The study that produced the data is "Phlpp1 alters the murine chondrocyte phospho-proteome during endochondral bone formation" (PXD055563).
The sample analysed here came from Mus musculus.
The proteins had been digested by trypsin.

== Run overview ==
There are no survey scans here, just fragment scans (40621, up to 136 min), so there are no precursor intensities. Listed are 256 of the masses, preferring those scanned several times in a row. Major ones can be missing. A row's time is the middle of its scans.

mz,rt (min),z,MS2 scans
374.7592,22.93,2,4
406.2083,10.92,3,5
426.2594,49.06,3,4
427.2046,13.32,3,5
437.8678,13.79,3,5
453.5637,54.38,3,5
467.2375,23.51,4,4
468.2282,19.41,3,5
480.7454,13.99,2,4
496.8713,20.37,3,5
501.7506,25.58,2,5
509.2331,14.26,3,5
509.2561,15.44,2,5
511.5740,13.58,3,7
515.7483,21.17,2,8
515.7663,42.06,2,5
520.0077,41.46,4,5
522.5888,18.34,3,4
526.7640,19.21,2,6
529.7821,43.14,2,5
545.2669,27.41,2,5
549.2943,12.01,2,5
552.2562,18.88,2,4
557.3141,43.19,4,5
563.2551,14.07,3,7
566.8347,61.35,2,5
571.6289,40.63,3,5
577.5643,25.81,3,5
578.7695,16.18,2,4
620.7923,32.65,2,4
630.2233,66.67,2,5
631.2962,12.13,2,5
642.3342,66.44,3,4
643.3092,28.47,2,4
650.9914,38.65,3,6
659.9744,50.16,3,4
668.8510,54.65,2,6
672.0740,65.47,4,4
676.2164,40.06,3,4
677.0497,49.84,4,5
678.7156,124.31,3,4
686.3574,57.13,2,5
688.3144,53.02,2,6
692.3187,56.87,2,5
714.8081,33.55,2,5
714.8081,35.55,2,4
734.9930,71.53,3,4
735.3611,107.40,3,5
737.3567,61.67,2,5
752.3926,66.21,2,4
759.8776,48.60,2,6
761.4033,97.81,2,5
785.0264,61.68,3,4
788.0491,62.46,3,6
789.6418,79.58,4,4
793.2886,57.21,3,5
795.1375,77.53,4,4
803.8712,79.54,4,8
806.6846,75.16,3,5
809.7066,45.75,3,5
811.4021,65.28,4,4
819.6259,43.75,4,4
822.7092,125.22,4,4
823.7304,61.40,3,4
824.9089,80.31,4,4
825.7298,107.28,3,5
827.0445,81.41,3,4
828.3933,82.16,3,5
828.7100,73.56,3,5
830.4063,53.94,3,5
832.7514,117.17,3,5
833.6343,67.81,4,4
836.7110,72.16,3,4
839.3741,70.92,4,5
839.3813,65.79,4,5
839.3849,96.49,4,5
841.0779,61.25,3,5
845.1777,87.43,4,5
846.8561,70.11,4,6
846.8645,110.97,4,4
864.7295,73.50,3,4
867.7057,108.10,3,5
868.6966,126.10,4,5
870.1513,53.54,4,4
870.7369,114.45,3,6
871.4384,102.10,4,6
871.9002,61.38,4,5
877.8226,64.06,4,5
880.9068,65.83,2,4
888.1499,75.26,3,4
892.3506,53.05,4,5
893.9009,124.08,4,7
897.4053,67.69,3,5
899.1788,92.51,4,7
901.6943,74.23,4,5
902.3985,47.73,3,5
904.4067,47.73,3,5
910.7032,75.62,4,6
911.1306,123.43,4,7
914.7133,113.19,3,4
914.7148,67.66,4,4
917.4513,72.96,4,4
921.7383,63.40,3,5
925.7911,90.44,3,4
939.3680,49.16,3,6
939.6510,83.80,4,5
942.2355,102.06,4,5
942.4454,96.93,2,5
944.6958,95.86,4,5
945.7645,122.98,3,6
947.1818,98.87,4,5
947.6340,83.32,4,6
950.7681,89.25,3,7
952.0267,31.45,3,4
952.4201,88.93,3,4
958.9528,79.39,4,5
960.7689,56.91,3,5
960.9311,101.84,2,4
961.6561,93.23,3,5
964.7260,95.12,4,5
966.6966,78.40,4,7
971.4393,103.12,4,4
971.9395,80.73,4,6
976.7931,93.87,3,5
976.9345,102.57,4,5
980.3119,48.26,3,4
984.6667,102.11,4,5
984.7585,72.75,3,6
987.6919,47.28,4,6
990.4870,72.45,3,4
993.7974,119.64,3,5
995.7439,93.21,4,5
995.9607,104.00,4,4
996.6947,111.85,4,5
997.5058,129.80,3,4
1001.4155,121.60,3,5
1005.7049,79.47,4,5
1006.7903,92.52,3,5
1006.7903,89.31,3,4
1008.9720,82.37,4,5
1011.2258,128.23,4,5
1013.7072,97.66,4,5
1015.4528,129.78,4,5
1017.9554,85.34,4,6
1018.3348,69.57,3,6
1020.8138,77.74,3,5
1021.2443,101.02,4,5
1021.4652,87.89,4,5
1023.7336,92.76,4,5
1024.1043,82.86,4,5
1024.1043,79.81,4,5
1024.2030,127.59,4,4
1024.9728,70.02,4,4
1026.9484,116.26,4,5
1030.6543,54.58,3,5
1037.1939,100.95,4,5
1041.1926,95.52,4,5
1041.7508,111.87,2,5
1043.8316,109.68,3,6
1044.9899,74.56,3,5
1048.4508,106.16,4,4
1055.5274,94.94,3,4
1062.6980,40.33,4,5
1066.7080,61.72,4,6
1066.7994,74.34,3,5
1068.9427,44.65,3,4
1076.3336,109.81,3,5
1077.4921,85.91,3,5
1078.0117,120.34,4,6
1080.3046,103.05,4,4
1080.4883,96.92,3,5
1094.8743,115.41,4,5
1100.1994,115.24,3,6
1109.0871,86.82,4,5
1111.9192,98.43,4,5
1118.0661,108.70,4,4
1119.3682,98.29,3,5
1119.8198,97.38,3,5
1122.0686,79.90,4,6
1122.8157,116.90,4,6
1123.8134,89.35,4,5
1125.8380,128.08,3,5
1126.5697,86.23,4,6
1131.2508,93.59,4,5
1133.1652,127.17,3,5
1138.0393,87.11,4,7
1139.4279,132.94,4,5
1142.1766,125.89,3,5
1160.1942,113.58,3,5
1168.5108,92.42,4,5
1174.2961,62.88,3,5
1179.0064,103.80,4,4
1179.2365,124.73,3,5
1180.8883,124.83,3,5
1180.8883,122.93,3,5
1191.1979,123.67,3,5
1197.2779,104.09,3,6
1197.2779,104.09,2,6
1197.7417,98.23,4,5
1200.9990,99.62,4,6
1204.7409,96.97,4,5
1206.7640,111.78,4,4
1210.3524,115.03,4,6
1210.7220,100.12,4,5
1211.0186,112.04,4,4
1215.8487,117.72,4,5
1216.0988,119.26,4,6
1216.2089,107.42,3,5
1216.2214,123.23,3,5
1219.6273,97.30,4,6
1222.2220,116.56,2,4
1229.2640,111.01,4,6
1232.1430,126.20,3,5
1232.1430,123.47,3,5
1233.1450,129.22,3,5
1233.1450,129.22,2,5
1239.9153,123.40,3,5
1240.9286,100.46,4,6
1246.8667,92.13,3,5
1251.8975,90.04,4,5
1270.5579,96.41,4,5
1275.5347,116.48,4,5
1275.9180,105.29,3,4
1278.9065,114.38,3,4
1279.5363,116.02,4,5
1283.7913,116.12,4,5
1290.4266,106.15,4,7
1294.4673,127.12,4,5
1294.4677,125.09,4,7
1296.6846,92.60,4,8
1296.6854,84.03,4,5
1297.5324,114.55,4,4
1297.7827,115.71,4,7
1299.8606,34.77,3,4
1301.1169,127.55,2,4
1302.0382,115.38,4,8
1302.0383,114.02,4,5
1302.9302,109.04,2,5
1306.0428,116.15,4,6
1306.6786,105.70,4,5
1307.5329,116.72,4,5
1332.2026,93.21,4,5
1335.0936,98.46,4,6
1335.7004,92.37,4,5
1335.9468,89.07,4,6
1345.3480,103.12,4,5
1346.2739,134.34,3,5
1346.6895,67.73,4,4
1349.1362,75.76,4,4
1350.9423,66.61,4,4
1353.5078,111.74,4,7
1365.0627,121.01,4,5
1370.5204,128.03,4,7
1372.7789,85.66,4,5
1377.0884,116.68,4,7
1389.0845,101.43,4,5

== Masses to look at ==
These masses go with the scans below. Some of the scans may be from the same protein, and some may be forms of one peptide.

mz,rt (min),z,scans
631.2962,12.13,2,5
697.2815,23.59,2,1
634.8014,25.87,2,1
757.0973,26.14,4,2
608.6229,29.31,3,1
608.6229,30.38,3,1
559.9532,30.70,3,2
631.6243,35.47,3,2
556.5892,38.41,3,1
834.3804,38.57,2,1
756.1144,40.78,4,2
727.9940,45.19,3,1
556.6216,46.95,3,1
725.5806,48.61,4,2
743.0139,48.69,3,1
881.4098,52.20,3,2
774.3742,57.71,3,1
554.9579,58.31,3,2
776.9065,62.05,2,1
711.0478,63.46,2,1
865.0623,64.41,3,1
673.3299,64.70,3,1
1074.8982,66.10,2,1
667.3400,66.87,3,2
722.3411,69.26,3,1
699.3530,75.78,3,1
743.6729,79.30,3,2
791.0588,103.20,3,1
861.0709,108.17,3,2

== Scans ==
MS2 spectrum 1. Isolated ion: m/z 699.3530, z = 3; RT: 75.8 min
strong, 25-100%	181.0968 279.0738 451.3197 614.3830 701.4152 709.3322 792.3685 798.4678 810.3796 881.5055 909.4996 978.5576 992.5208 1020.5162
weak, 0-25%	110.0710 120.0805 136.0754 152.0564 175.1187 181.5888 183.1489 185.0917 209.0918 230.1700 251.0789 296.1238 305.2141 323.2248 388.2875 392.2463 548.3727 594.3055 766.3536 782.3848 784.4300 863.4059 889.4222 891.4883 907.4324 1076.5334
Peptide: [TMTpro]-SSDDTPLPT[Phospho]PSYK[TMTpro]
Estimated probability: 0.99
Other contenders: none found
Source protein: Pre-mRNA-splicing factor ATP-dependent RNA helicase PRP16 (Dhx38, Q80X98)
Labelled peaks: 451.3197 (y1+), 614.3830 (y2+), 701.4152 (y3+), 798.4678 (y4+), 1076.5334 (y6+), 392.2463 (b1+), 594.3055 (b3+), 709.3322 (b4+), 810.3796 (b5+), 907.4324 (b6+), 1020.5162 (b7+), 881.5055 (y5-H3PO4+), 978.5576 (y6-H3PO4+), 792.3685 (b5-H2O+), 889.4222 (b6-H2O+), 782.3848 (a5+), 992.5208 (a7+), 185.0917 (internal PS), 251.0789 (internal PT[Phospho]-CO), 279.0738 (internal PT[Phospho]), 136.0754 (immonium Y), 305.2141 (whole tag)

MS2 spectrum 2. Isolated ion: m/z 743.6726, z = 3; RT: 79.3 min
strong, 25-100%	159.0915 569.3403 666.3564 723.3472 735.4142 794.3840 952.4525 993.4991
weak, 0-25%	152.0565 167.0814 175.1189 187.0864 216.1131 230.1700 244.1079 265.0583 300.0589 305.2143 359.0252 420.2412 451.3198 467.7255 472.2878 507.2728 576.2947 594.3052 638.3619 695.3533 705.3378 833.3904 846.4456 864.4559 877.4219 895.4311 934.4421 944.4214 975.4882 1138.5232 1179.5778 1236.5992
Peptide: [TMTpro]-DSSEATGWEEPS[Phospho]PPSIR
Estimated probability: 0.99
Other contenders: none found
Source protein: Trinucleotide repeat-containing gene 6C protein (Tnrc6c, Q3UHC0)
Labelled peaks: 175.1189 (y1+), 472.2878 (y4+), 569.3403 (y5+), 833.3904 (y7+), 420.2412 (b1+), 507.2728 (b2+), 594.3052 (b3+), 723.3472 (b4+), 794.3840 (b5+), 895.4311 (b6+), 952.4525 (b7+), 1138.5232 (b8+), 638.3619 (y6-H3PO4+), 735.4142 (y7-H3PO4+), 864.4559 (y8-H3PO4+), 944.4214 (y8-H2O+), 993.4991 (y9-H3PO4+), 1179.5778 (y10-H3PO4+), 1236.5992 (y11-H3PO4+), 576.2947 (b3-H2O+), 705.3378 (b4-H2O+), 877.4219 (b6-H2O+), 934.4421 (b7-H2O+), 695.3533 (a4+), 216.1131 (internal GW-CO), 244.1079 (internal GW), 265.0583 (internal PS[Phospho]), 159.0915 (immonium W), 305.2143 (whole tag)

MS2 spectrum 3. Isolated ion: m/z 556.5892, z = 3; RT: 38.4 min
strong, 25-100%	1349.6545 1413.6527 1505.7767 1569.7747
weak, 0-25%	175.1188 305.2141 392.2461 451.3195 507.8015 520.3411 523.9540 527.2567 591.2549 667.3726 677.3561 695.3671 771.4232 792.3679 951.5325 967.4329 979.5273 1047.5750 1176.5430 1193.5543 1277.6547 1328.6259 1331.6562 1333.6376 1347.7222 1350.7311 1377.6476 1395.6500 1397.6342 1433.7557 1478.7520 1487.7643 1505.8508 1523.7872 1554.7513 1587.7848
Peptide: [TMTpro]-SFS[Phospho]SQRPGM[Oxidation]DR
Estimated probability: 0.45
Other contenders: [TMTpro]-SFSS[Phospho]QRPGM[Oxidation]DR (0.40); anything else (0.15)
Source protein: Protein PRRC2A (Prrc2a, Q7TSC1)
Labelled peaks under the best match: 175.1188 (y1+), 591.2549 (y5+), 392.2461 (b1+), 527.2567 (y5-CH4SO+), 695.3671 (b4-H3PO4+), 979.5273 (b6-H3PO4+), 1395.6500 (b10-H3PO4+), 305.2141 (whole tag)

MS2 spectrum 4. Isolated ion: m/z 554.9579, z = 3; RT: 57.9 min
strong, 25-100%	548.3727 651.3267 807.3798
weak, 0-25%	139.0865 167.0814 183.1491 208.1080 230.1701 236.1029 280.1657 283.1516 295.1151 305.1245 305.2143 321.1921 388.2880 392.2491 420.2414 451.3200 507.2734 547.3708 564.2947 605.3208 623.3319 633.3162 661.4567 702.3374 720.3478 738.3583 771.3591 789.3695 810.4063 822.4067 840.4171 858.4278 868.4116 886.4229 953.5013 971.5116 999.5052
Peptide: [TMTpro]-DSGSSS[Phospho]PLPK[TMTpro]
Estimated probability: 0.98
Other contenders: none found
Source protein: Glucocorticoid-induced transcript 1 protein (Glcci1, Q8K3I9)
Labelled peaks: 451.3200 (y1+), 548.3727 (y2+), 661.4567 (y3+), 420.2414 (b1+), 507.2734 (b2+), 564.2947 (b3+), 651.3267 (b4+), 738.3583 (b5+), 633.3162 (b4-H2O+), 720.3478 (b5-H2O+), 807.3798 (b6-H3PO4+), 392.2491 (a1+), 623.3319 (a4+), 305.2143 (whole tag)

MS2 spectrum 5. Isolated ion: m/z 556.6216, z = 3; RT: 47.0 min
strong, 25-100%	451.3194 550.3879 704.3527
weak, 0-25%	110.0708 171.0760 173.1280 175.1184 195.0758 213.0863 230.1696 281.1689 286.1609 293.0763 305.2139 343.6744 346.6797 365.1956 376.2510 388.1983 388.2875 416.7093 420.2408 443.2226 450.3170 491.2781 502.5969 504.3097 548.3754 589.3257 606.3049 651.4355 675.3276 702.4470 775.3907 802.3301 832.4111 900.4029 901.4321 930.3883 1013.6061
Peptide: [TMTpro]-AGSS[Phospho]DAGSTVK[TMTpro]
Estimated probability: 0.55
Other contenders: [TMTpro]-AGS[Phospho]SDAGSTVK[TMTpro] (0.45)
Source protein: DNA topoisomerase 3-alpha (Top3a, O70157)
Labelled peaks under the best match: 451.3194 (y1+), 550.3879 (y2+), 651.4355 (y3+), 491.2781 (y7++), 376.2510 (b1+), 802.3301 (b5+), 930.3883 (b7+), 589.3257 (b4-H3PO4+), 704.3527 (b5-H3PO4+), 775.3907 (b6-H3PO4+), 832.4111 (b7-H3PO4+), 305.2139 (whole tag)

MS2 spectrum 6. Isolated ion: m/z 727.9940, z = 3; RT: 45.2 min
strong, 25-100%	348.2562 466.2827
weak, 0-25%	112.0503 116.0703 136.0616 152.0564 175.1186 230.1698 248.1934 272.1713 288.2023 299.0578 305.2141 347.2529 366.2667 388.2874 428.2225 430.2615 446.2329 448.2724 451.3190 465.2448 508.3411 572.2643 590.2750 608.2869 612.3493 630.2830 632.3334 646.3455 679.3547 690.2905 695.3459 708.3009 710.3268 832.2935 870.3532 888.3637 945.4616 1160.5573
Peptide: [TMTpro]-C[Carbamidomethyl]TSTTS[Phospho]SQSEPSEQLR
Estimated probability: 0.25
Other contenders: [TMTpro]-C[Carbamidomethyl]TS[Phospho]TTSSQSEPSEQLR (0.20); [TMTpro]-C[Carbamidomethyl]TSTT[Phospho]SSQSEPSEQLR (0.15); [TMTpro]-C[Carbamidomethyl]TST[Phospho]TSSQSEPSEQLR (0.10); anything else (0.30)
Source protein: Helicase ARIP4 (Rad54l2, Q99NG0), if the peptide is right
Labelled peaks under the best match: 175.1186 (y1+), 288.2023 (y2+), 632.3334 (y5+), 945.4616 (y8+), 1160.5573 (y10+), 465.2448 (b1+), 572.2643 (y10-NH3++), 305.2141 (whole tag)

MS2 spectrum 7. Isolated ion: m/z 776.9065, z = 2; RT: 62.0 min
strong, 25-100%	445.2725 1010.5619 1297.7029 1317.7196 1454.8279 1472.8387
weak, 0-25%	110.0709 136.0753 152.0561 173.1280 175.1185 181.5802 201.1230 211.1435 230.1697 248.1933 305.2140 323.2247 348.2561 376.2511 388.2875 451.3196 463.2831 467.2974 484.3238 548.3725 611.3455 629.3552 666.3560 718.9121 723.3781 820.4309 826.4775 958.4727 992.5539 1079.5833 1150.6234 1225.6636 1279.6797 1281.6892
Peptide: [TMTpro]-AS[Phospho]PSPSGTPLVR
Estimated probability: 0.80
Other contenders: [TMTpro]-ASPS[Phospho]PSGTPLVR (0.10)
Source protein: Superkiller complex protein 2 (Skic2, Q6NZR5)
Labelled peaks under the best match: 175.1185 (y1+), 484.3238 (y4+), 826.4775 (y8+), 1010.5619 (y10+), 376.2511 (b1+), 467.2974 (y4-NH3+), 992.5539 (y10-H2O+), 1079.5833 (y11-H3PO4+), 445.2725 (b2-H3PO4+), 629.3552 (b4-H3PO4+), 348.2561 (a1+), 305.2140 (whole tag)

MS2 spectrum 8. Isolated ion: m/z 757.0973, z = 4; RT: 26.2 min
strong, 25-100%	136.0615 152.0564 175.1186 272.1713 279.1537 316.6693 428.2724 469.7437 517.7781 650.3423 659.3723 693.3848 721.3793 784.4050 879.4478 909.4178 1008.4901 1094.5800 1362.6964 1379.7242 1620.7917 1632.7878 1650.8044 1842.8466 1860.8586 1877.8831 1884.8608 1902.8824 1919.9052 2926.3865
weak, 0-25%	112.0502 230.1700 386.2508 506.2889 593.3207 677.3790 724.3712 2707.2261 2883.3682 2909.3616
Peptide: [TMTpro]-GGSSGATGEPGDS[Phospho]SDREPGRPSGDRPR
Estimated probability: 0.55
Other contenders: [TMTpro]-GGSSGATGEPGDSS[Phospho]DREPGRPSGDRPR (0.45)
Source protein: Fibrosin (Fbrs, A0A1N9PTV1)
Labelled peaks under the best match: 175.1186 (y1+), 272.1713 (y2+), 428.2724 (y3+), 784.4050 (y7+), 1094.5800 (y10+), 1379.7242 (y12+), 506.2889 (b3+), 593.3207 (b4+), 650.3423 (b5+), 721.3793 (b6+), 879.4478 (b8+), 1008.4901 (b9+), 1362.6964 (y12-NH3+), 1650.8044 (y15-H3PO4+), 1919.9052 (y18-H3PO4+), 693.3848 (a6+)

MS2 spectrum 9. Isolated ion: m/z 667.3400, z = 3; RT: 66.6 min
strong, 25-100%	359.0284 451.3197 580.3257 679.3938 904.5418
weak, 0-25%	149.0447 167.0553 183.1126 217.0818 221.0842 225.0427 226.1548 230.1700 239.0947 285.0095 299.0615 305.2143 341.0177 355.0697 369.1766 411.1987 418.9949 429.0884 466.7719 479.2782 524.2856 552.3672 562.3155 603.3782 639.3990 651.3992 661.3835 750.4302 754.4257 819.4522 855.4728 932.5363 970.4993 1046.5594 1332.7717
Peptide: [TMTpro]-SSTVAS[Phospho]LDTDSTK[TMTpro]
Estimated probability: 0.99
Other contenders: none found
Source protein: Integrin beta-1-binding protein 1 (Itgb1bp1, O35671)
Labelled peaks: 451.3197 (y1+), 552.3672 (y2+), 639.3990 (y3+), 754.4257 (y4+), 855.4728 (y5+), 970.4993 (y6+), 479.2782 (b2+), 580.3257 (b3+), 679.3938 (b4+), 750.4302 (b5+), 562.3155 (b3-H2O+), 661.3835 (b4-H2O+), 819.4522 (b6-H3PO4+), 932.5363 (b7-H3PO4+), 651.3992 (a4+), 217.0818 (internal DT), 305.2143 (whole tag)

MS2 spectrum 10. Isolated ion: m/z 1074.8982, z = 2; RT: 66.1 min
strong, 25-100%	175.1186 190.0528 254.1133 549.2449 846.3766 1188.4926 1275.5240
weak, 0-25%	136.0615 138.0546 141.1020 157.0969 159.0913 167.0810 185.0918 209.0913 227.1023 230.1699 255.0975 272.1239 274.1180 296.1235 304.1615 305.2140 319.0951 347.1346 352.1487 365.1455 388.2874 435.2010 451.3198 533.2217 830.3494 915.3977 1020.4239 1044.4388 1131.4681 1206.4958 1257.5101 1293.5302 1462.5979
Peptide: [Acetyl]-M[Oxidation]EPSSWSGSES[Phospho]PAENMER
Estimated probability: 0.98
Other contenders: none found
Source protein: Transcriptional enhancer factor TEF-1 (Tead1, P30051)
Labelled peaks: 175.1186 (y1+), 304.1615 (y2+), 435.2010 (y3+), 549.2449 (y4+), 846.3766 (y7+), 190.0528 (b1+), 319.0951 (b2+), 915.3977 (y8-H3PO4+), 1044.4388 (y9-H3PO4+), 1131.4681 (y10-H3PO4+), 1188.4926 (y11-H3PO4+), 1275.5240 (y12-H3PO4+), 255.0975 (b2-CH4SO+), 352.1487 (b3-CH4SO+), 157.0969 (internal PS-CO), 167.0810 (internal PS-H2O), 185.0918 (internal PS), 209.0913 (internal EP-H2O), 227.1023 (internal EP), 254.1133 (internal PSS-H2O), 272.1239 (internal PSS), 274.1180 (internal SW), 159.0913 (immonium W)

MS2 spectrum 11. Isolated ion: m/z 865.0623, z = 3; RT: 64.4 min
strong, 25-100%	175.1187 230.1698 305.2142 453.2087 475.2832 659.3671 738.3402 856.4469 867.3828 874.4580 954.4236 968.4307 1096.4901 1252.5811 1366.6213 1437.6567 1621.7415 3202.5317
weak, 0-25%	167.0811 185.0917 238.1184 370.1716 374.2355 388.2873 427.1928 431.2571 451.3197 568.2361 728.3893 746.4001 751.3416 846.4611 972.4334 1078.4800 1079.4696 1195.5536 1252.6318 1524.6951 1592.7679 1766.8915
Peptide: [TMTpro]-S[Phospho]TPSSQPSANGVQTEGLDYDR
Estimated probability: 0.65
Other contenders: [TMTpro]-ST[Phospho]PSSQPSANGVQTEGLDYDR (0.30)
Source protein: Protein enabled homolog (Enah, Q03173)
Labelled peaks under the best match: 175.1187 (y1+), 453.2087 (y3+), 568.2361 (y4+), 738.3402 (y6+), 867.3828 (y7+), 968.4307 (y8+), 1096.4901 (y9+), 1195.5536 (y10+), 1252.5811 (y11+), 1366.6213 (y12+), 1437.6567 (y13+), 1524.6951 (y14+), 1621.7415 (y15+), 972.4334 (b6+), 1078.4800 (y9-H2O+), 1079.4696 (y9-NH3+), 475.2832 (b2-H3PO4+), 659.3671 (b4-H3PO4+), 746.4001 (b5-H3PO4+), 874.4580 (b6-H3PO4+), 954.4236 (b6-H2O+), 167.0811 (internal PS-H2O), 185.0917 (internal PS), 370.1716 (internal PSAN), 427.1928 (internal PSANG), 305.2142 (whole tag)

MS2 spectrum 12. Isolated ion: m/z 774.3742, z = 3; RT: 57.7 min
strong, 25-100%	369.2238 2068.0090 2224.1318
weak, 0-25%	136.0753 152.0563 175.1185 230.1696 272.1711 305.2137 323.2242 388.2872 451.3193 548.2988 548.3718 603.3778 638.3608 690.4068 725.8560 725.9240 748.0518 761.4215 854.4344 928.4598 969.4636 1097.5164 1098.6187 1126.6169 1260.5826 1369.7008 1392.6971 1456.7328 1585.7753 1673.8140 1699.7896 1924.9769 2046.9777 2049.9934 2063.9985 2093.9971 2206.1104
Peptide: [TMTpro]-RLSQSSYQDSESLS[Phospho]PPR
Estimated probability: 0.85
Other contenders: [TMTpro]-RLSQSSYQDSES[Phospho]LSPPR (0.15)
Source protein: Lamina-associated polypeptide 2, isoforms alpha/zeta (Tmpo, Q61033)
Labelled peaks under the best match: 175.1185 (y1+), 272.1711 (y2+), 369.2238 (y3+), 1126.6169 (b7+), 1369.7008 (b9+), 1456.7328 (b10+), 1585.7753 (b11+), 638.3608 (y6-H3PO4+), 854.4344 (y8-H3PO4+), 969.4636 (y9-H3PO4+), 1097.5164 (y10-H3PO4+), 1260.5826 (y11-H3PO4+), 1098.6187 (a7+), 136.0753 (immonium Y), 305.2137 (whole tag)

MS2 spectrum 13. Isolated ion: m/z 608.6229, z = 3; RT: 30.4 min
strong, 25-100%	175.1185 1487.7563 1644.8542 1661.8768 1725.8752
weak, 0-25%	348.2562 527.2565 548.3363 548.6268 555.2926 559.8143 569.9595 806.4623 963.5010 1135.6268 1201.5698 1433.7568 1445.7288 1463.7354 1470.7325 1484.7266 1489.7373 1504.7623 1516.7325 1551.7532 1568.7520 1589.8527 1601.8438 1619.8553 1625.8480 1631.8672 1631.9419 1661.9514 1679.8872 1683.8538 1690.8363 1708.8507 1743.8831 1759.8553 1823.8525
Peptide: [TMTpro]-RSFSS[Phospho]QRPGM[Oxidation]DR
Estimated probability: 0.25
Other contenders: [TMTpro]-RS[Phospho]FSSQRPGM[Oxidation]DR (0.20); [TMTpro]-RSFS[Phospho]SQRPGM[Oxidation]DR (0.15); anything else (0.40)
Source protein: Protein PRRC2A (Prrc2a, Q7TSC1), if the peptide is right
Labelled peaks under the best match: 175.1185 (y1+), 527.2565 (y5-CH4SO+), 1135.6268 (b7-H3PO4+), 1516.7325 (b10-H2O+), 1551.7532 (b11-H3PO4+), 1823.8525 (p+)

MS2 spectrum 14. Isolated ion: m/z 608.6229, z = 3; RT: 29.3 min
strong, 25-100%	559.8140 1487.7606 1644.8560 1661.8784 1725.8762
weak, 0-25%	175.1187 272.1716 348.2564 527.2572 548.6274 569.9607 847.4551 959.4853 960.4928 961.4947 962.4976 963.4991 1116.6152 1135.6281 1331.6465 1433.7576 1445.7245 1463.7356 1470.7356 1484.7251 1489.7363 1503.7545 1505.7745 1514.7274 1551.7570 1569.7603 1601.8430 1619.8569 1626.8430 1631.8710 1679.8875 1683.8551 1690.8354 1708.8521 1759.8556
Peptide: [TMTpro]-RSFSS[Phospho]QRPGM[Oxidation]DR
Estimated probability: 0.25
Other contenders: [TMTpro]-RS[Phospho]FSSQRPGM[Oxidation]DR (0.20); [TMTpro]-RSFS[Phospho]SQRPGM[Oxidation]DR (0.15); anything else (0.40)
Source protein: Protein PRRC2A (Prrc2a, Q7TSC1), if the peptide is right
Labelled peaks under the best match: 175.1187 (y1+), 527.2572 (y5-CH4SO+), 1135.6281 (b7-H3PO4+), 1551.7570 (b11-H3PO4+)

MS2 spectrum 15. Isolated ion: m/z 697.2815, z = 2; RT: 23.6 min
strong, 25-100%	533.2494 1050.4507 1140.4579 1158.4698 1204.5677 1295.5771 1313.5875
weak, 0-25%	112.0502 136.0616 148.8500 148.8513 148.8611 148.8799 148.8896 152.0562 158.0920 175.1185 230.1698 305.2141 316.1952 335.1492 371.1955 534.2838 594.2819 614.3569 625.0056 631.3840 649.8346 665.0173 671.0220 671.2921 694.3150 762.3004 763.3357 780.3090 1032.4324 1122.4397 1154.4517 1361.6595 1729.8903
Peptide: [TMTpro]-GGDC[Carbamidomethyl]S[Phospho]PTC[Carbamidomethyl]R
Estimated probability: 0.99
Other contenders: none found
Source protein: Inactive tyrosine-protein kinase PRAG1 (Prag1, Q571I4)
Labelled peaks: 175.1185 (y1+), 335.1492 (y2+), 533.2494 (y4+), 534.2838 (b3+), 694.3150 (b4+), 158.0920 (y1-NH3+), 762.3004 (y6-H3PO4+), 763.3357 (b5-H3PO4+), 305.2141 (whole tag)

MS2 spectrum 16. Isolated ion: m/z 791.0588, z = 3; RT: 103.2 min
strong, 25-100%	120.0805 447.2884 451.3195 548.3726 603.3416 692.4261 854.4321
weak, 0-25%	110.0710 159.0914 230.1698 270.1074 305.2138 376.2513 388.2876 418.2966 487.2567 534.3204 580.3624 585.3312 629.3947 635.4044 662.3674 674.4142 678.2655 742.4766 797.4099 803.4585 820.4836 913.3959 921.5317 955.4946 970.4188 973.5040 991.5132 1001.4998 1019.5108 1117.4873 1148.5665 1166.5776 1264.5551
Peptide: [TMTpro]-AASS[Phospho]PDGFFWTQGSPK[TMTpro]
Estimated probability: 0.98
Other contenders: none found
Source protein: Inactive tyrosine-protein kinase PRAG1 (Prag1, Q571I4)
Labelled peaks: 451.3195 (y1+), 548.3726 (y2+), 635.4044 (y3+), 692.4261 (y4+), 820.4836 (y5+), 921.5317 (y6+), 376.2513 (b1+), 447.2884 (b2+), 534.3204 (b3+), 913.3959 (b6+), 970.4188 (b7+), 1117.4873 (b8+), 1264.5551 (b9+), 674.4142 (y4-H2O+), 803.4585 (y5-NH3+), 603.3416 (b4-H3PO4+), 1019.5108 (b8-H3PO4+), 1166.5776 (b9-H3PO4+), 270.1074 (internal PDG), 120.0805 (immonium F), 159.0914 (immonium W), 305.2138 (whole tag)

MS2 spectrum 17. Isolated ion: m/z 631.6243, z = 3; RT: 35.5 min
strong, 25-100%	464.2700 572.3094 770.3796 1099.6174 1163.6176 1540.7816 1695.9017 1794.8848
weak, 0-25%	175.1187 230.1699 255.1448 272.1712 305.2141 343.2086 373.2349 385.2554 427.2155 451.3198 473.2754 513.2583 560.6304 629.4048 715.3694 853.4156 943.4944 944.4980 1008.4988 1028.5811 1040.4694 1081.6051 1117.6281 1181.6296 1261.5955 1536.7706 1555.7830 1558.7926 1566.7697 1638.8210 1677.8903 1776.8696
Peptide: [TMTpro]-RVS[Phospho]GSAT[Phospho]PNSEAPR
Estimated probability: 0.45
Other contenders: [TMTpro]-RVSGS[Phospho]AT[Phospho]PNSEAPR (0.40); [TMTpro]-RVS[Phospho]GS[Phospho]ATPNSEAPR (0.05)
Source protein: ATP-dependent RNA helicase DDX51 (Ddx51, Q6P9R1)
Labelled peaks under the best match: 175.1187 (y1+), 272.1712 (y2+), 343.2086 (y3+), 770.3796 (y7+), 255.1448 (y2-NH3+), 629.4048 (b3-H3PO4+), 853.4156 (b5-H2O+), 427.2155 (b5-H2O++), 513.2583 (b7-H3PO4++), 305.2141 (whole tag)

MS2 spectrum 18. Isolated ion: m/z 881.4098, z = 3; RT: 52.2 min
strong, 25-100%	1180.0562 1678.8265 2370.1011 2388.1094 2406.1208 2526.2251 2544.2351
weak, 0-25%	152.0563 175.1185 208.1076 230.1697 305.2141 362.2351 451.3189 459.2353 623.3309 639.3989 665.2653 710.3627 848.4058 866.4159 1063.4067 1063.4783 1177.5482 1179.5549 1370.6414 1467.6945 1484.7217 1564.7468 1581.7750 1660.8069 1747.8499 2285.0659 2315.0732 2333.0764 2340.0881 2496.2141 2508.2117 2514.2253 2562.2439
Peptide: [TMTpro]-GSSSSSS[Phospho]PPPPARPWSSASSGER
Estimated probability: 0.80
Other contenders: [TMTpro]-GSSSSS[Phospho]SPPPPARPWSSASSGER (0.05)
Source protein: Fibrosin (Fbrs, A0A1N9PTV1)
Labelled peaks under the best match: 175.1185 (y1+), 1063.4783 (y10+), 1484.7217 (y14+), 1581.7750 (y15+), 1678.8265 (y16+), 362.2351 (b1+), 623.3309 (b4+), 710.3627 (b5+), 1370.6414 (y13-NH3+), 1467.6945 (y14-NH3+), 1564.7468 (y15-NH3+), 1660.8069 (y16-H2O+), 1747.8499 (y17-H3PO4+), 866.4159 (b7-H3PO4+), 305.2141 (whole tag)

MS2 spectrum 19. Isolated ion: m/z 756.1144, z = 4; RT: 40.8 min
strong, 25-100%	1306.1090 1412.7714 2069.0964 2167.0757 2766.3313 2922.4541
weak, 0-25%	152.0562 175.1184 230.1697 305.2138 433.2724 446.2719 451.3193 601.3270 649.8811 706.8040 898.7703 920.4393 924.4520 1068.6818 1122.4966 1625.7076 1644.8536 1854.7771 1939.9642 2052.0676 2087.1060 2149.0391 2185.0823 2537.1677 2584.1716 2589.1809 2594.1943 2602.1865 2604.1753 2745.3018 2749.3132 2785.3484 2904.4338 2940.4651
Peptide: [TMTpro]-QNGSNDSDRYS[Phospho]DNDEGK[TMTpro]K[TMTpro]
Estimated probability: 0.70
Other contenders: [TMTpro]-QNGSNDS[Phospho]DRYSDNDEGK[TMTpro]K[TMTpro] (0.10); [TMTpro]-QNGSNDSDRY[Phospho]SDNDEGK[TMTpro]K[TMTpro] (0.05)
Source protein: Lamina-associated polypeptide 2, isoforms alpha/zeta (Tmpo, Q61033)
Labelled peaks under the best match: 451.3193 (y1+), 649.8811 (y6++), 2589.1809 (y17+), 433.2724 (b1+), 920.4393 (b6+), 1122.4966 (b8+), 1625.7076 (b12-H3PO4+), 1854.7771 (b14-H3PO4+), 305.2138 (whole tag)

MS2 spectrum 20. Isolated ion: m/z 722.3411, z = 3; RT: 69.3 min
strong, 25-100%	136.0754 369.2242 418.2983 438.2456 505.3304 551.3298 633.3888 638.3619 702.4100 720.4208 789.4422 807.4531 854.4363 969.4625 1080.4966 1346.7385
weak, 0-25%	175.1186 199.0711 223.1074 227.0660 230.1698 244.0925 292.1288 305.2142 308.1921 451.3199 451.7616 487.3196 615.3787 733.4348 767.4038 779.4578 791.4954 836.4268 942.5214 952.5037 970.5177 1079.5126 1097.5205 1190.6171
Relative to scan 12, the neutral mass is about 156.10 Da lighter. Shared peaks include scan 12's y1+ and y3+. Shifted by that mass: that scan's b7+ to 970.5177 (b6+ here).
Peptide: [TMTpro]-LSQSSYQDSESLS[Phospho]PPR
Estimated probability: 0.99
Other contenders: none found
Source protein: Lamina-associated polypeptide 2, isoforms alpha/zeta (Tmpo, Q61033)
Labelled peaks: 175.1186 (y1+), 369.2242 (y3+), 418.2983 (b1+), 505.3304 (b2+), 633.3888 (b3+), 720.4208 (b4+), 807.4531 (b5+), 970.5177 (b6+), 438.2456 (y4-H3PO4+), 551.3298 (y5-H3PO4+), 638.3619 (y6-H3PO4+), 767.4038 (y7-H3PO4+), 854.4363 (y8-H3PO4+), 969.4625 (y9-H3PO4+), 1097.5205 (y10-H3PO4+), 487.3196 (b2-H2O+), 615.3787 (b3-H2O+), 702.4100 (b4-H2O+), 789.4422 (b5-H2O+), 952.5037 (b6-H2O+), 779.4578 (a5+), 942.5214 (a6+), 244.0925 (internal QD), 292.1288 (internal YQ), 136.0754 (immonium Y), 305.2142 (whole tag)

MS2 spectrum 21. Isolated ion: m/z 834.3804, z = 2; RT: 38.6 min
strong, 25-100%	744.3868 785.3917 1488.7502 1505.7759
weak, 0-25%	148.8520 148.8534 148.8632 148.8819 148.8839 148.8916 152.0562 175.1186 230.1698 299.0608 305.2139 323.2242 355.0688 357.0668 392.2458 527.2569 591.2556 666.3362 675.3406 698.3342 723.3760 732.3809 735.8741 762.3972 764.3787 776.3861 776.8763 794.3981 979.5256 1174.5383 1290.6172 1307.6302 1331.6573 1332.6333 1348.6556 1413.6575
Peptide: [TMTpro]-SFSS[Phospho]QRPGM[Oxidation]DR
Estimated probability: 0.45
Other contenders: [TMTpro]-SFS[Phospho]SQRPGM[Oxidation]DR (0.40); anything else (0.15)
Source protein: Protein PRRC2A (Prrc2a, Q7TSC1)
Labelled peaks under the best match: 175.1186 (y1+), 591.2556 (y5+), 392.2458 (b1+), 1174.5383 (b7+), 527.2569 (y5-CH4SO+), 979.5256 (b6-H3PO4+), 698.3342 (b10-H3PO4++), 785.3917 (p-H3PO4++), 305.2139 (whole tag)

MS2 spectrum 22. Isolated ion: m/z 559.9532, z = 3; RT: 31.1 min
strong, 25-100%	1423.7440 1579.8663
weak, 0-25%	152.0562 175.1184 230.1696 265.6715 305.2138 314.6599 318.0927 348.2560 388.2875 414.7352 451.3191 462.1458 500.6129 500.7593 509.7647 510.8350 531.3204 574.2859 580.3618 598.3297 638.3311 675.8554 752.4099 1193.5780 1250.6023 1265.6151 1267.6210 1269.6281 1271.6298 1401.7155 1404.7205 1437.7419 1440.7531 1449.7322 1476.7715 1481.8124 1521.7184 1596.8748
Peptide: [TMTpro]-SRPNS[Phospho]GDEK[TMTpro]
Estimated probability: 0.50
Other contenders: [TMTpro]-S[Phospho]RPNSGDEK[TMTpro] (0.40)
Source protein: Cytokine-like nuclear factor N-PAC (Glyr1, Q922P9)
Labelled peaks under the best match: 451.3191 (y1+), 580.3618 (y2+), 752.4099 (y4+), 531.3204 (b2-NH3+), 265.6715 (b2-H2O++), 414.7352 (b5-H3PO4++), 500.7593 (b7-H3PO4++), 305.2138 (whole tag)

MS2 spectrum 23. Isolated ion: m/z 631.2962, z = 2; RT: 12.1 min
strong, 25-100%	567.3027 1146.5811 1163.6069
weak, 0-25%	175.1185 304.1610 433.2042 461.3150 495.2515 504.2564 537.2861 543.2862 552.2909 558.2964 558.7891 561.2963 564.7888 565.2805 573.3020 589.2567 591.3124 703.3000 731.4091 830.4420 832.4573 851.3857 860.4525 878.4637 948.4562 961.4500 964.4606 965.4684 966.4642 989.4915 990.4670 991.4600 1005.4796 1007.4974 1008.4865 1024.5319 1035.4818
Peptide: [TMTpro]-RNSS[Phospho]EER
Estimated probability: 0.45
Other contenders: [TMTpro]-RNS[Phospho]SEER (0.45)
Source protein: Cytokine-like nuclear factor N-PAC (Glyr1, Q922P9)
Labelled peaks under the best match: 175.1185 (y1+), 304.1610 (y2+), 433.2042 (y3+), 461.3150 (b1+), 589.2567 (y5-H3PO4+), 703.3000 (y6-H3PO4+), 731.4091 (b4-H3PO4+), 860.4525 (b5-H3PO4+), 989.4915 (b6-H3PO4+), 495.2515 (b6-H3PO4++)

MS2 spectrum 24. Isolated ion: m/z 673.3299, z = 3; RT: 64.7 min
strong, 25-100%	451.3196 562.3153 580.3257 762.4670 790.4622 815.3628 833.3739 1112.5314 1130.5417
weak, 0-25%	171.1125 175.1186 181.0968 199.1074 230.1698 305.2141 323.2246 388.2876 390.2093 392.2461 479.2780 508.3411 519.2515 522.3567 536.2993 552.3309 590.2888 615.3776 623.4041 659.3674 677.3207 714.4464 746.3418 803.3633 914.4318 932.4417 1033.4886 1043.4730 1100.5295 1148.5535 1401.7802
Peptide: [TMTpro]-SSTPLPTVSS[Phospho]SAENTR
Estimated probability: 0.90
Other contenders: [TMTpro]-SSTPLPTVS[Phospho]SSAENTR (0.05)
Source protein: Lamina-associated polypeptide 2, isoforms alpha/zeta (Tmpo, Q61033)
Labelled peaks under the best match: 175.1186 (y1+), 390.2093 (y3+), 519.2515 (y4+), 590.2888 (y5+), 677.3207 (y6+), 392.2461 (b1+), 479.2780 (b2+), 580.3257 (b3+), 790.4622 (b5+), 746.3418 (y7-H3PO4+), 833.3739 (y8-H3PO4+), 932.4417 (y9-H3PO4+), 1033.4886 (y10-H3PO4+), 1130.5417 (y11-H3PO4+), 562.3153 (b3-H2O+), 659.3674 (b4-H2O+), 552.3309 (a3+), 762.4670 (a5+), 171.1125 (internal TP-CO), 181.0968 (internal TP-H2O), 199.1074 (internal TP), 305.2141 (whole tag)

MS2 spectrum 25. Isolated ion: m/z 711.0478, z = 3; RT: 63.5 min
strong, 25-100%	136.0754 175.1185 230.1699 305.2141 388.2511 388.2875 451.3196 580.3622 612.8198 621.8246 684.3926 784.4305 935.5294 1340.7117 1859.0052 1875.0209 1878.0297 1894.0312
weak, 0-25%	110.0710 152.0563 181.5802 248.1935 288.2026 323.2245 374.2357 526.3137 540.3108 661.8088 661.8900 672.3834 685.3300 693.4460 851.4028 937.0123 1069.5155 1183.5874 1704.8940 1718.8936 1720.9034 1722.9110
Peptide: [TMTpro]-MNK[TMTpro]S[Phospho]SSDLEK[TMTpro]
Estimated probability: 0.80
Other contenders: anything else (0.20)
Source protein: Inactive tyrosine-protein kinase PRAG1 (Prag1, Q571I4), if the peptide is right
Labelled peaks: 451.3196 (y1+), 580.3622 (y2+), 693.4460 (y3+), 526.3137 (b4-H3PO4++), 1340.7117 (b7-H3PO4+), 305.2141 (whole tag)

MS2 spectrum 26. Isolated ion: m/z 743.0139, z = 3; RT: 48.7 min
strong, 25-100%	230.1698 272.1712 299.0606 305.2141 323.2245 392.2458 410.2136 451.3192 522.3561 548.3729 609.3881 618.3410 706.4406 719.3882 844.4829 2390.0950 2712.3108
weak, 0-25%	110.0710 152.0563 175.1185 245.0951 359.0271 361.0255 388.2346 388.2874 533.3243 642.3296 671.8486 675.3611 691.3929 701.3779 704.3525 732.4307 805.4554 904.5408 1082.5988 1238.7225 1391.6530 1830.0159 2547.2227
Peptide: [TMTpro]-SPETPM[Oxidation]C[Carbamidomethyl]GSSS[Phospho]PSAK[TMTpro]
Estimated probability: 0.90
Other contenders: none found
Source protein: Cell division cycle-associated protein 2 (Cdca2, Q14B71)
Labelled peaks: 451.3192 (y1+), 522.3561 (y2+), 609.3881 (y3+), 706.4406 (y4+), 392.2458 (b1+), 618.3410 (b3+), 719.3882 (b4+), 388.2346 (y5-H3PO4++), 701.3779 (b4-H2O+), 691.3929 (a4+), 305.2141 (whole tag)

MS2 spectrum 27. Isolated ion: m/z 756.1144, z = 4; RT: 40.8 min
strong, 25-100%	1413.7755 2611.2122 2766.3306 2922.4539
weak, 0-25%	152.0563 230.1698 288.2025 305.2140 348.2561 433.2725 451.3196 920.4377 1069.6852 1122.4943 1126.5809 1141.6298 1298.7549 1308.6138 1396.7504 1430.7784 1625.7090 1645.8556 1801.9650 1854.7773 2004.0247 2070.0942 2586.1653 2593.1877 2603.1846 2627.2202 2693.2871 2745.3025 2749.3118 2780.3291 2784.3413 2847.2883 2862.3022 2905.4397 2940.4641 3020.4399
Peptide: [TMTpro]-QNGSNDSDRYS[Phospho]DNDEGK[TMTpro]K[TMTpro]
Estimated probability: 0.85
Other contenders: [TMTpro]-QNGSNDS[Phospho]DRYSDNDEGK[TMTpro]K[TMTpro] (0.05)
Source protein: Lamina-associated polypeptide 2, isoforms alpha/zeta (Tmpo, Q61033)
Labelled peaks under the best match: 451.3196 (y1+), 1069.6852 (y4+), 1298.7549 (y6+), 1413.7755 (y7+), 433.2725 (b1+), 920.4377 (b6+), 1122.4943 (b8+), 1396.7504 (y7-NH3+), 1645.8556 (y9-H3PO4+), 1801.9650 (y10-H3PO4+), 2004.0247 (y12-H3PO4+), 1625.7090 (b12-H3PO4+), 1854.7773 (b14-H3PO4+), 305.2140 (whole tag)

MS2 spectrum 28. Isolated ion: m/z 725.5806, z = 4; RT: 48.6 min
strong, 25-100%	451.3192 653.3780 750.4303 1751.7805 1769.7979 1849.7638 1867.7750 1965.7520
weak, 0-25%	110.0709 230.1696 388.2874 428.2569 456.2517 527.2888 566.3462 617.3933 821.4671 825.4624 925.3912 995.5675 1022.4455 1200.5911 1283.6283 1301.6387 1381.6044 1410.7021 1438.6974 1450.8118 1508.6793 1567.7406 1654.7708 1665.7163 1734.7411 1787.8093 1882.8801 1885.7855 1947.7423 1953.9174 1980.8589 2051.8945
Peptide: [TMTpro]-QRGS[Phospho]ETGS[Phospho]ETHESDLAPSDK[TMTpro]
Estimated probability: 0.20
Other contenders: [TMTpro]-QRGS[Phospho]ETGSET[Phospho]HESDLAPSDK[TMTpro] (0.15); [TMTpro]-QRGSETGS[Phospho]ET[Phospho]HESDLAPSDK[TMTpro] (0.10); [TMTpro]-QRGS[Phospho]ET[Phospho]GSETHESDLAPSDK[TMTpro] (0.10); anything else (0.45)
Source protein: Protein PRRC2A (Prrc2a, Q7TSC1), if the peptide is right
Labelled peaks under the best match: 451.3192 (y1+), 566.3462 (y2+), 653.3780 (y3+), 750.4303 (y4+), 821.4671 (y5+), 1965.7520 (b14+), 1665.7163 (b12-H3PO4+), 1867.7750 (b14-H3PO4+), 1947.7423 (b14-H2O+), 1980.8589 (b15-H3PO4+), 2051.8945 (b16-H3PO4+), 110.0709 (immonium H)

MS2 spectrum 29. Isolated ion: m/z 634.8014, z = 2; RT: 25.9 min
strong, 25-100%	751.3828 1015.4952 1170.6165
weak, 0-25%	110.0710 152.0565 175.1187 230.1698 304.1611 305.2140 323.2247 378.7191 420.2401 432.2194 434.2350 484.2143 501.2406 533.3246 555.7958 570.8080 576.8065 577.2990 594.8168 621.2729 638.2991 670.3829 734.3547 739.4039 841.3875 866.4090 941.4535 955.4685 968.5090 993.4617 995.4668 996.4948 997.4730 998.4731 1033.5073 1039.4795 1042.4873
Peptide: [TMTpro]-DLHS[Phospho]QER
Estimated probability: 0.99
Other contenders: none found
Source protein: Zinc finger protein 106 (Znf106, O88466)
Labelled peaks: 175.1187 (y1+), 304.1611 (y2+), 432.2194 (y3+), 420.2401 (b1+), 533.3246 (b2+), 670.3829 (b3+), 501.2406 (y4-H3PO4+), 638.2991 (y5-H3PO4+), 751.3828 (y6-H3PO4+), 739.4039 (b4-H3PO4+), 434.2350 (b5-H3PO4++), 110.0710 (immonium H), 305.2140 (whole tag)

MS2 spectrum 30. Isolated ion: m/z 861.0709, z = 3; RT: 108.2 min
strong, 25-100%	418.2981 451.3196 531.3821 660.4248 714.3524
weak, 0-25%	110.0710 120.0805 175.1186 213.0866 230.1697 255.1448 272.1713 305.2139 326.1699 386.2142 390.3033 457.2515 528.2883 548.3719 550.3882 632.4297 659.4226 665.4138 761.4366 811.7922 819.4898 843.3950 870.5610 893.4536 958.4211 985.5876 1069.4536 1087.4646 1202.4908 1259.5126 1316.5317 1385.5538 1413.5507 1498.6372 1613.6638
Peptide: [TMTpro]-LLEPLDLS[Phospho]GGDEDEGEAAGGPR
Estimated probability: 0.99
Other contenders: none found
Source protein: Superkiller complex protein 2 (Skic2, Q6NZR5)
Labelled peaks: 175.1186 (y1+), 272.1713 (y2+), 386.2142 (y4+), 457.2515 (y5+), 528.2883 (y6+), 714.3524 (y8+), 843.3950 (y9+), 958.4211 (y10+), 1087.4646 (y11+), 1202.4908 (y12+), 1259.5126 (y13+), 1316.5317 (y14+), 418.2981 (b1+), 531.3821 (b2+), 660.4248 (b3+), 870.5610 (b5+), 985.5876 (b6+), 255.1448 (y2-NH3+), 1069.4536 (y11-H2O+), 1385.5538 (y15-H3PO4+), 1498.6372 (y16-H3PO4+), 1613.6638 (y17-H3PO4+), 390.3033 (a1+), 632.4297 (a3+), 326.1699 (internal PLD), 305.2139 (whole tag)

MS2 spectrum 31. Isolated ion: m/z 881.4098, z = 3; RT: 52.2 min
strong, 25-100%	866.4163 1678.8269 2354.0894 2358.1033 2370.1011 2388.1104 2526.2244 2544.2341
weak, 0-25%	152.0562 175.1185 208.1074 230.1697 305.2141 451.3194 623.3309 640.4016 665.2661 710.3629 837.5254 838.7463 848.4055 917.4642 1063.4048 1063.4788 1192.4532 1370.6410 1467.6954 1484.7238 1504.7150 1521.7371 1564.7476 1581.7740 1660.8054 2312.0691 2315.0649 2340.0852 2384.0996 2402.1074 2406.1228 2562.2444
Peptide: [TMTpro]-GSSSSSS[Phospho]PPPPARPWSSASSGER
Estimated probability: 0.75
Other contenders: [TMTpro]-GSSSSS[Phospho]SPPPPARPWSSASSGER (0.10)
Source protein: Fibrosin (Fbrs, A0A1N9PTV1)
Labelled peaks under the best match: 175.1185 (y1+), 1063.4788 (y10+), 1484.7238 (y14+), 1581.7740 (y15+), 1678.8269 (y16+), 623.3309 (b4+), 710.3629 (b5+), 1370.6410 (y13-NH3+), 1467.6954 (y14-NH3+), 1564.7476 (y15-NH3+), 1660.8054 (y16-H2O+), 866.4163 (b7-H3PO4+), 305.2141 (whole tag)

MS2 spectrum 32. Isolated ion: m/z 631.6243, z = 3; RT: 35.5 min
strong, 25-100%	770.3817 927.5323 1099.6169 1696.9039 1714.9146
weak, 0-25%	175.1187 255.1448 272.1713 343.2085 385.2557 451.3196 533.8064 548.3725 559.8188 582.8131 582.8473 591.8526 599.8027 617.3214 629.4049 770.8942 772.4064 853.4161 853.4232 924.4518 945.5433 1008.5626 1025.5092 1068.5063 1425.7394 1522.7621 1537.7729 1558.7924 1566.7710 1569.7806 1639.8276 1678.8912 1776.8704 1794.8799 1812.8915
Peptide: [TMTpro]-RVS[Phospho]GSAT[Phospho]PNSEAPR
Estimated probability: 0.80
Other contenders: anything else (0.20)
Source protein: ATP-dependent RNA helicase DDX51 (Ddx51, Q6P9R1), if the peptide is right
Labelled peaks: 175.1187 (y1+), 272.1713 (y2+), 343.2085 (y3+), 770.3817 (y7+), 255.1448 (y2-NH3+), 853.4161 (y8-H3PO4+), 1068.5063 (y11-H3PO4+), 629.4049 (b3-H3PO4+), 853.4232 (b5-H2O+), 924.4518 (b6-H2O+), 1025.5092 (b7-H3PO4+)

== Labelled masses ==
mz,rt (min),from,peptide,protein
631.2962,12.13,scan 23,[TMTpro]-RNSS[Phospho]EER (site uncertain),Glyr1
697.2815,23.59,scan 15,[TMTpro]-GGDC[Carbamidomethyl]S[Phospho]PTC[Carbamidomethyl]R,Prag1
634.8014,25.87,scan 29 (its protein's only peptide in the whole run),[TMTpro]-DLHS[Phospho]QER,Znf106 (rests on one peptide)
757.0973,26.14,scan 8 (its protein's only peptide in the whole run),[TMTpro]-GGSSGATGEPGDS[Phospho]SDREPGRPSGDRPR (site uncertain),Fbrs (rests on one peptide)
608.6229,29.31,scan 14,[TMTpro]-RSFSS[Phospho]QRPGM[Oxidation]DR (only a guess),"Prrc2a, if the peptide is right"
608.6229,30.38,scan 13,[TMTpro]-RSFSS[Phospho]QRPGM[Oxidation]DR (only a guess),"Prrc2a, if the peptide is right"
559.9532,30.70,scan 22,[TMTpro]-SRPNS[Phospho]GDEK[TMTpro] (site uncertain),Glyr1
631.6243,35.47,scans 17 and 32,[TMTpro]-RVS[Phospho]GSAT[Phospho]PNSEAPR (uncertain),"Ddx51, if the peptide is right"
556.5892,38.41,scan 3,[TMTpro]-SFS[Phospho]SQRPGM[Oxidation]DR (site uncertain),Prrc2a
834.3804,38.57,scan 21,[TMTpro]-SFSS[Phospho]QRPGM[Oxidation]DR (site uncertain),Prrc2a
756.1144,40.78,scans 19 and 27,[TMTpro]-QNGSNDSDRYS[Phospho]DNDEGK[TMTpro]K[TMTpro] (site uncertain),Tmpo
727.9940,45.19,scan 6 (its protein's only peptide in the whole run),[TMTpro]-C[Carbamidomethyl]TSTTS[Phospho]SQSEPSEQLR (only a guess),"Rad54l2, if the peptide is right (rests on one peptide)"
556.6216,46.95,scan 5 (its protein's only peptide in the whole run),[TMTpro]-AGSS[Phospho]DAGSTVK[TMTpro] (site uncertain),Top3a (rests on one peptide)
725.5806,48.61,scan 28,[TMTpro]-QRGS[Phospho]ETGS[Phospho]ETHESDLAPSDK[TMTpro] (only a guess),"Prrc2a, if the peptide is right"
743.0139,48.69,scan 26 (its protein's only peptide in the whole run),[TMTpro]-SPETPM[Oxidation]C[Carbamidomethyl]GSSS[Phospho]PSAK[TMTpro],Cdca2 (rests on one peptide)
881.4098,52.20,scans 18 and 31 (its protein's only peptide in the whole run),[TMTpro]-GSSSSSS[Phospho]PPPPARPWSSASSGER (site uncertain),Fbrs (rests on one peptide)
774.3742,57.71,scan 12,[TMTpro]-RLSQSSYQDSESLS[Phospho]PPR (site uncertain),Tmpo
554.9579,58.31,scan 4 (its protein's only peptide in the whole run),[TMTpro]-DSGSSS[Phospho]PLPK[TMTpro],Glcci1 (rests on one peptide)
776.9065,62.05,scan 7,[TMTpro]-AS[Phospho]PSPSGTPLVR (site uncertain),Skic2
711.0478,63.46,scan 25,[TMTpro]-MNK[TMTpro]S[Phospho]SSDLEK[TMTpro] (uncertain),"Prag1, if the peptide is right"
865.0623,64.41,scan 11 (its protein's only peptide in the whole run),[TMTpro]-S[Phospho]TPSSQPSANGVQTEGLDYDR (site uncertain),Enah (rests on one peptide)
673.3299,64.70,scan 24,[TMTpro]-SSTPLPTVSS[Phospho]SAENTR (site uncertain),Tmpo
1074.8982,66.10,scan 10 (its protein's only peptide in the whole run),[Acetyl]-M[Oxidation]EPSSWSGSES[Phospho]PAENMER,Tead1 (rests on one peptide)
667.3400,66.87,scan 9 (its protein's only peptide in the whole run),[TMTpro]-SSTVAS[Phospho]LDTDSTK[TMTpro],Itgb1bp1 (rests on one peptide)
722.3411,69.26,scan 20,[TMTpro]-LSQSSYQDSESLS[Phospho]PPR,Tmpo
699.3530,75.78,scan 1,[TMTpro]-SSDDTPLPT[Phospho]PSYK[TMTpro],Dhx38
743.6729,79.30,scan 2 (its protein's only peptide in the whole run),[TMTpro]-DSSEATGWEEPS[Phospho]PPSIR,Tnrc6c (rests on one peptide)
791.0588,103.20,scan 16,[TMTpro]-AASS[Phospho]PDGFFWTQGSPK[TMTpro],Prag1
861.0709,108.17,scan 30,[TMTpro]-LLEPLDLS[Phospho]GGDEDEGEAAGGPR,Skic2

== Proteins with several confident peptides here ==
- Scans 7 and 30: 2 peptides of Superkiller complex protein 2 (Skic2, Q6NZR5). These scans cover residues 214-235 and 239-250 of its 1244 residues.
- Scans 8, 18 and 31: 2 peptides of Fibrosin (Fbrs, A0A1N9PTV1). These scans cover residues 51-73 and 173-199 of its 980 residues.
- Scans 12, 19, 20, 24 and 27: 4 peptides of Lamina-associated polypeptide 2, isoforms alpha/zeta (Tmpo, Q61033). These scans cover residues 157-190 and 409-425 of its 693 residues.
- Scans 15 and 16: 2 peptides of Inactive tyrosine-protein kinase PRAG1 (Prag1, Q571I4). These scans cover residues 262-270 and 800-815 of its 1373 residues. Scan 25 may belong here too.
- Scans 22 and 23: 2 peptides of Cytokine-like nuclear factor N-PAC (Glyr1, Q922P9). These scans cover residues 111-126 of its 546 residues.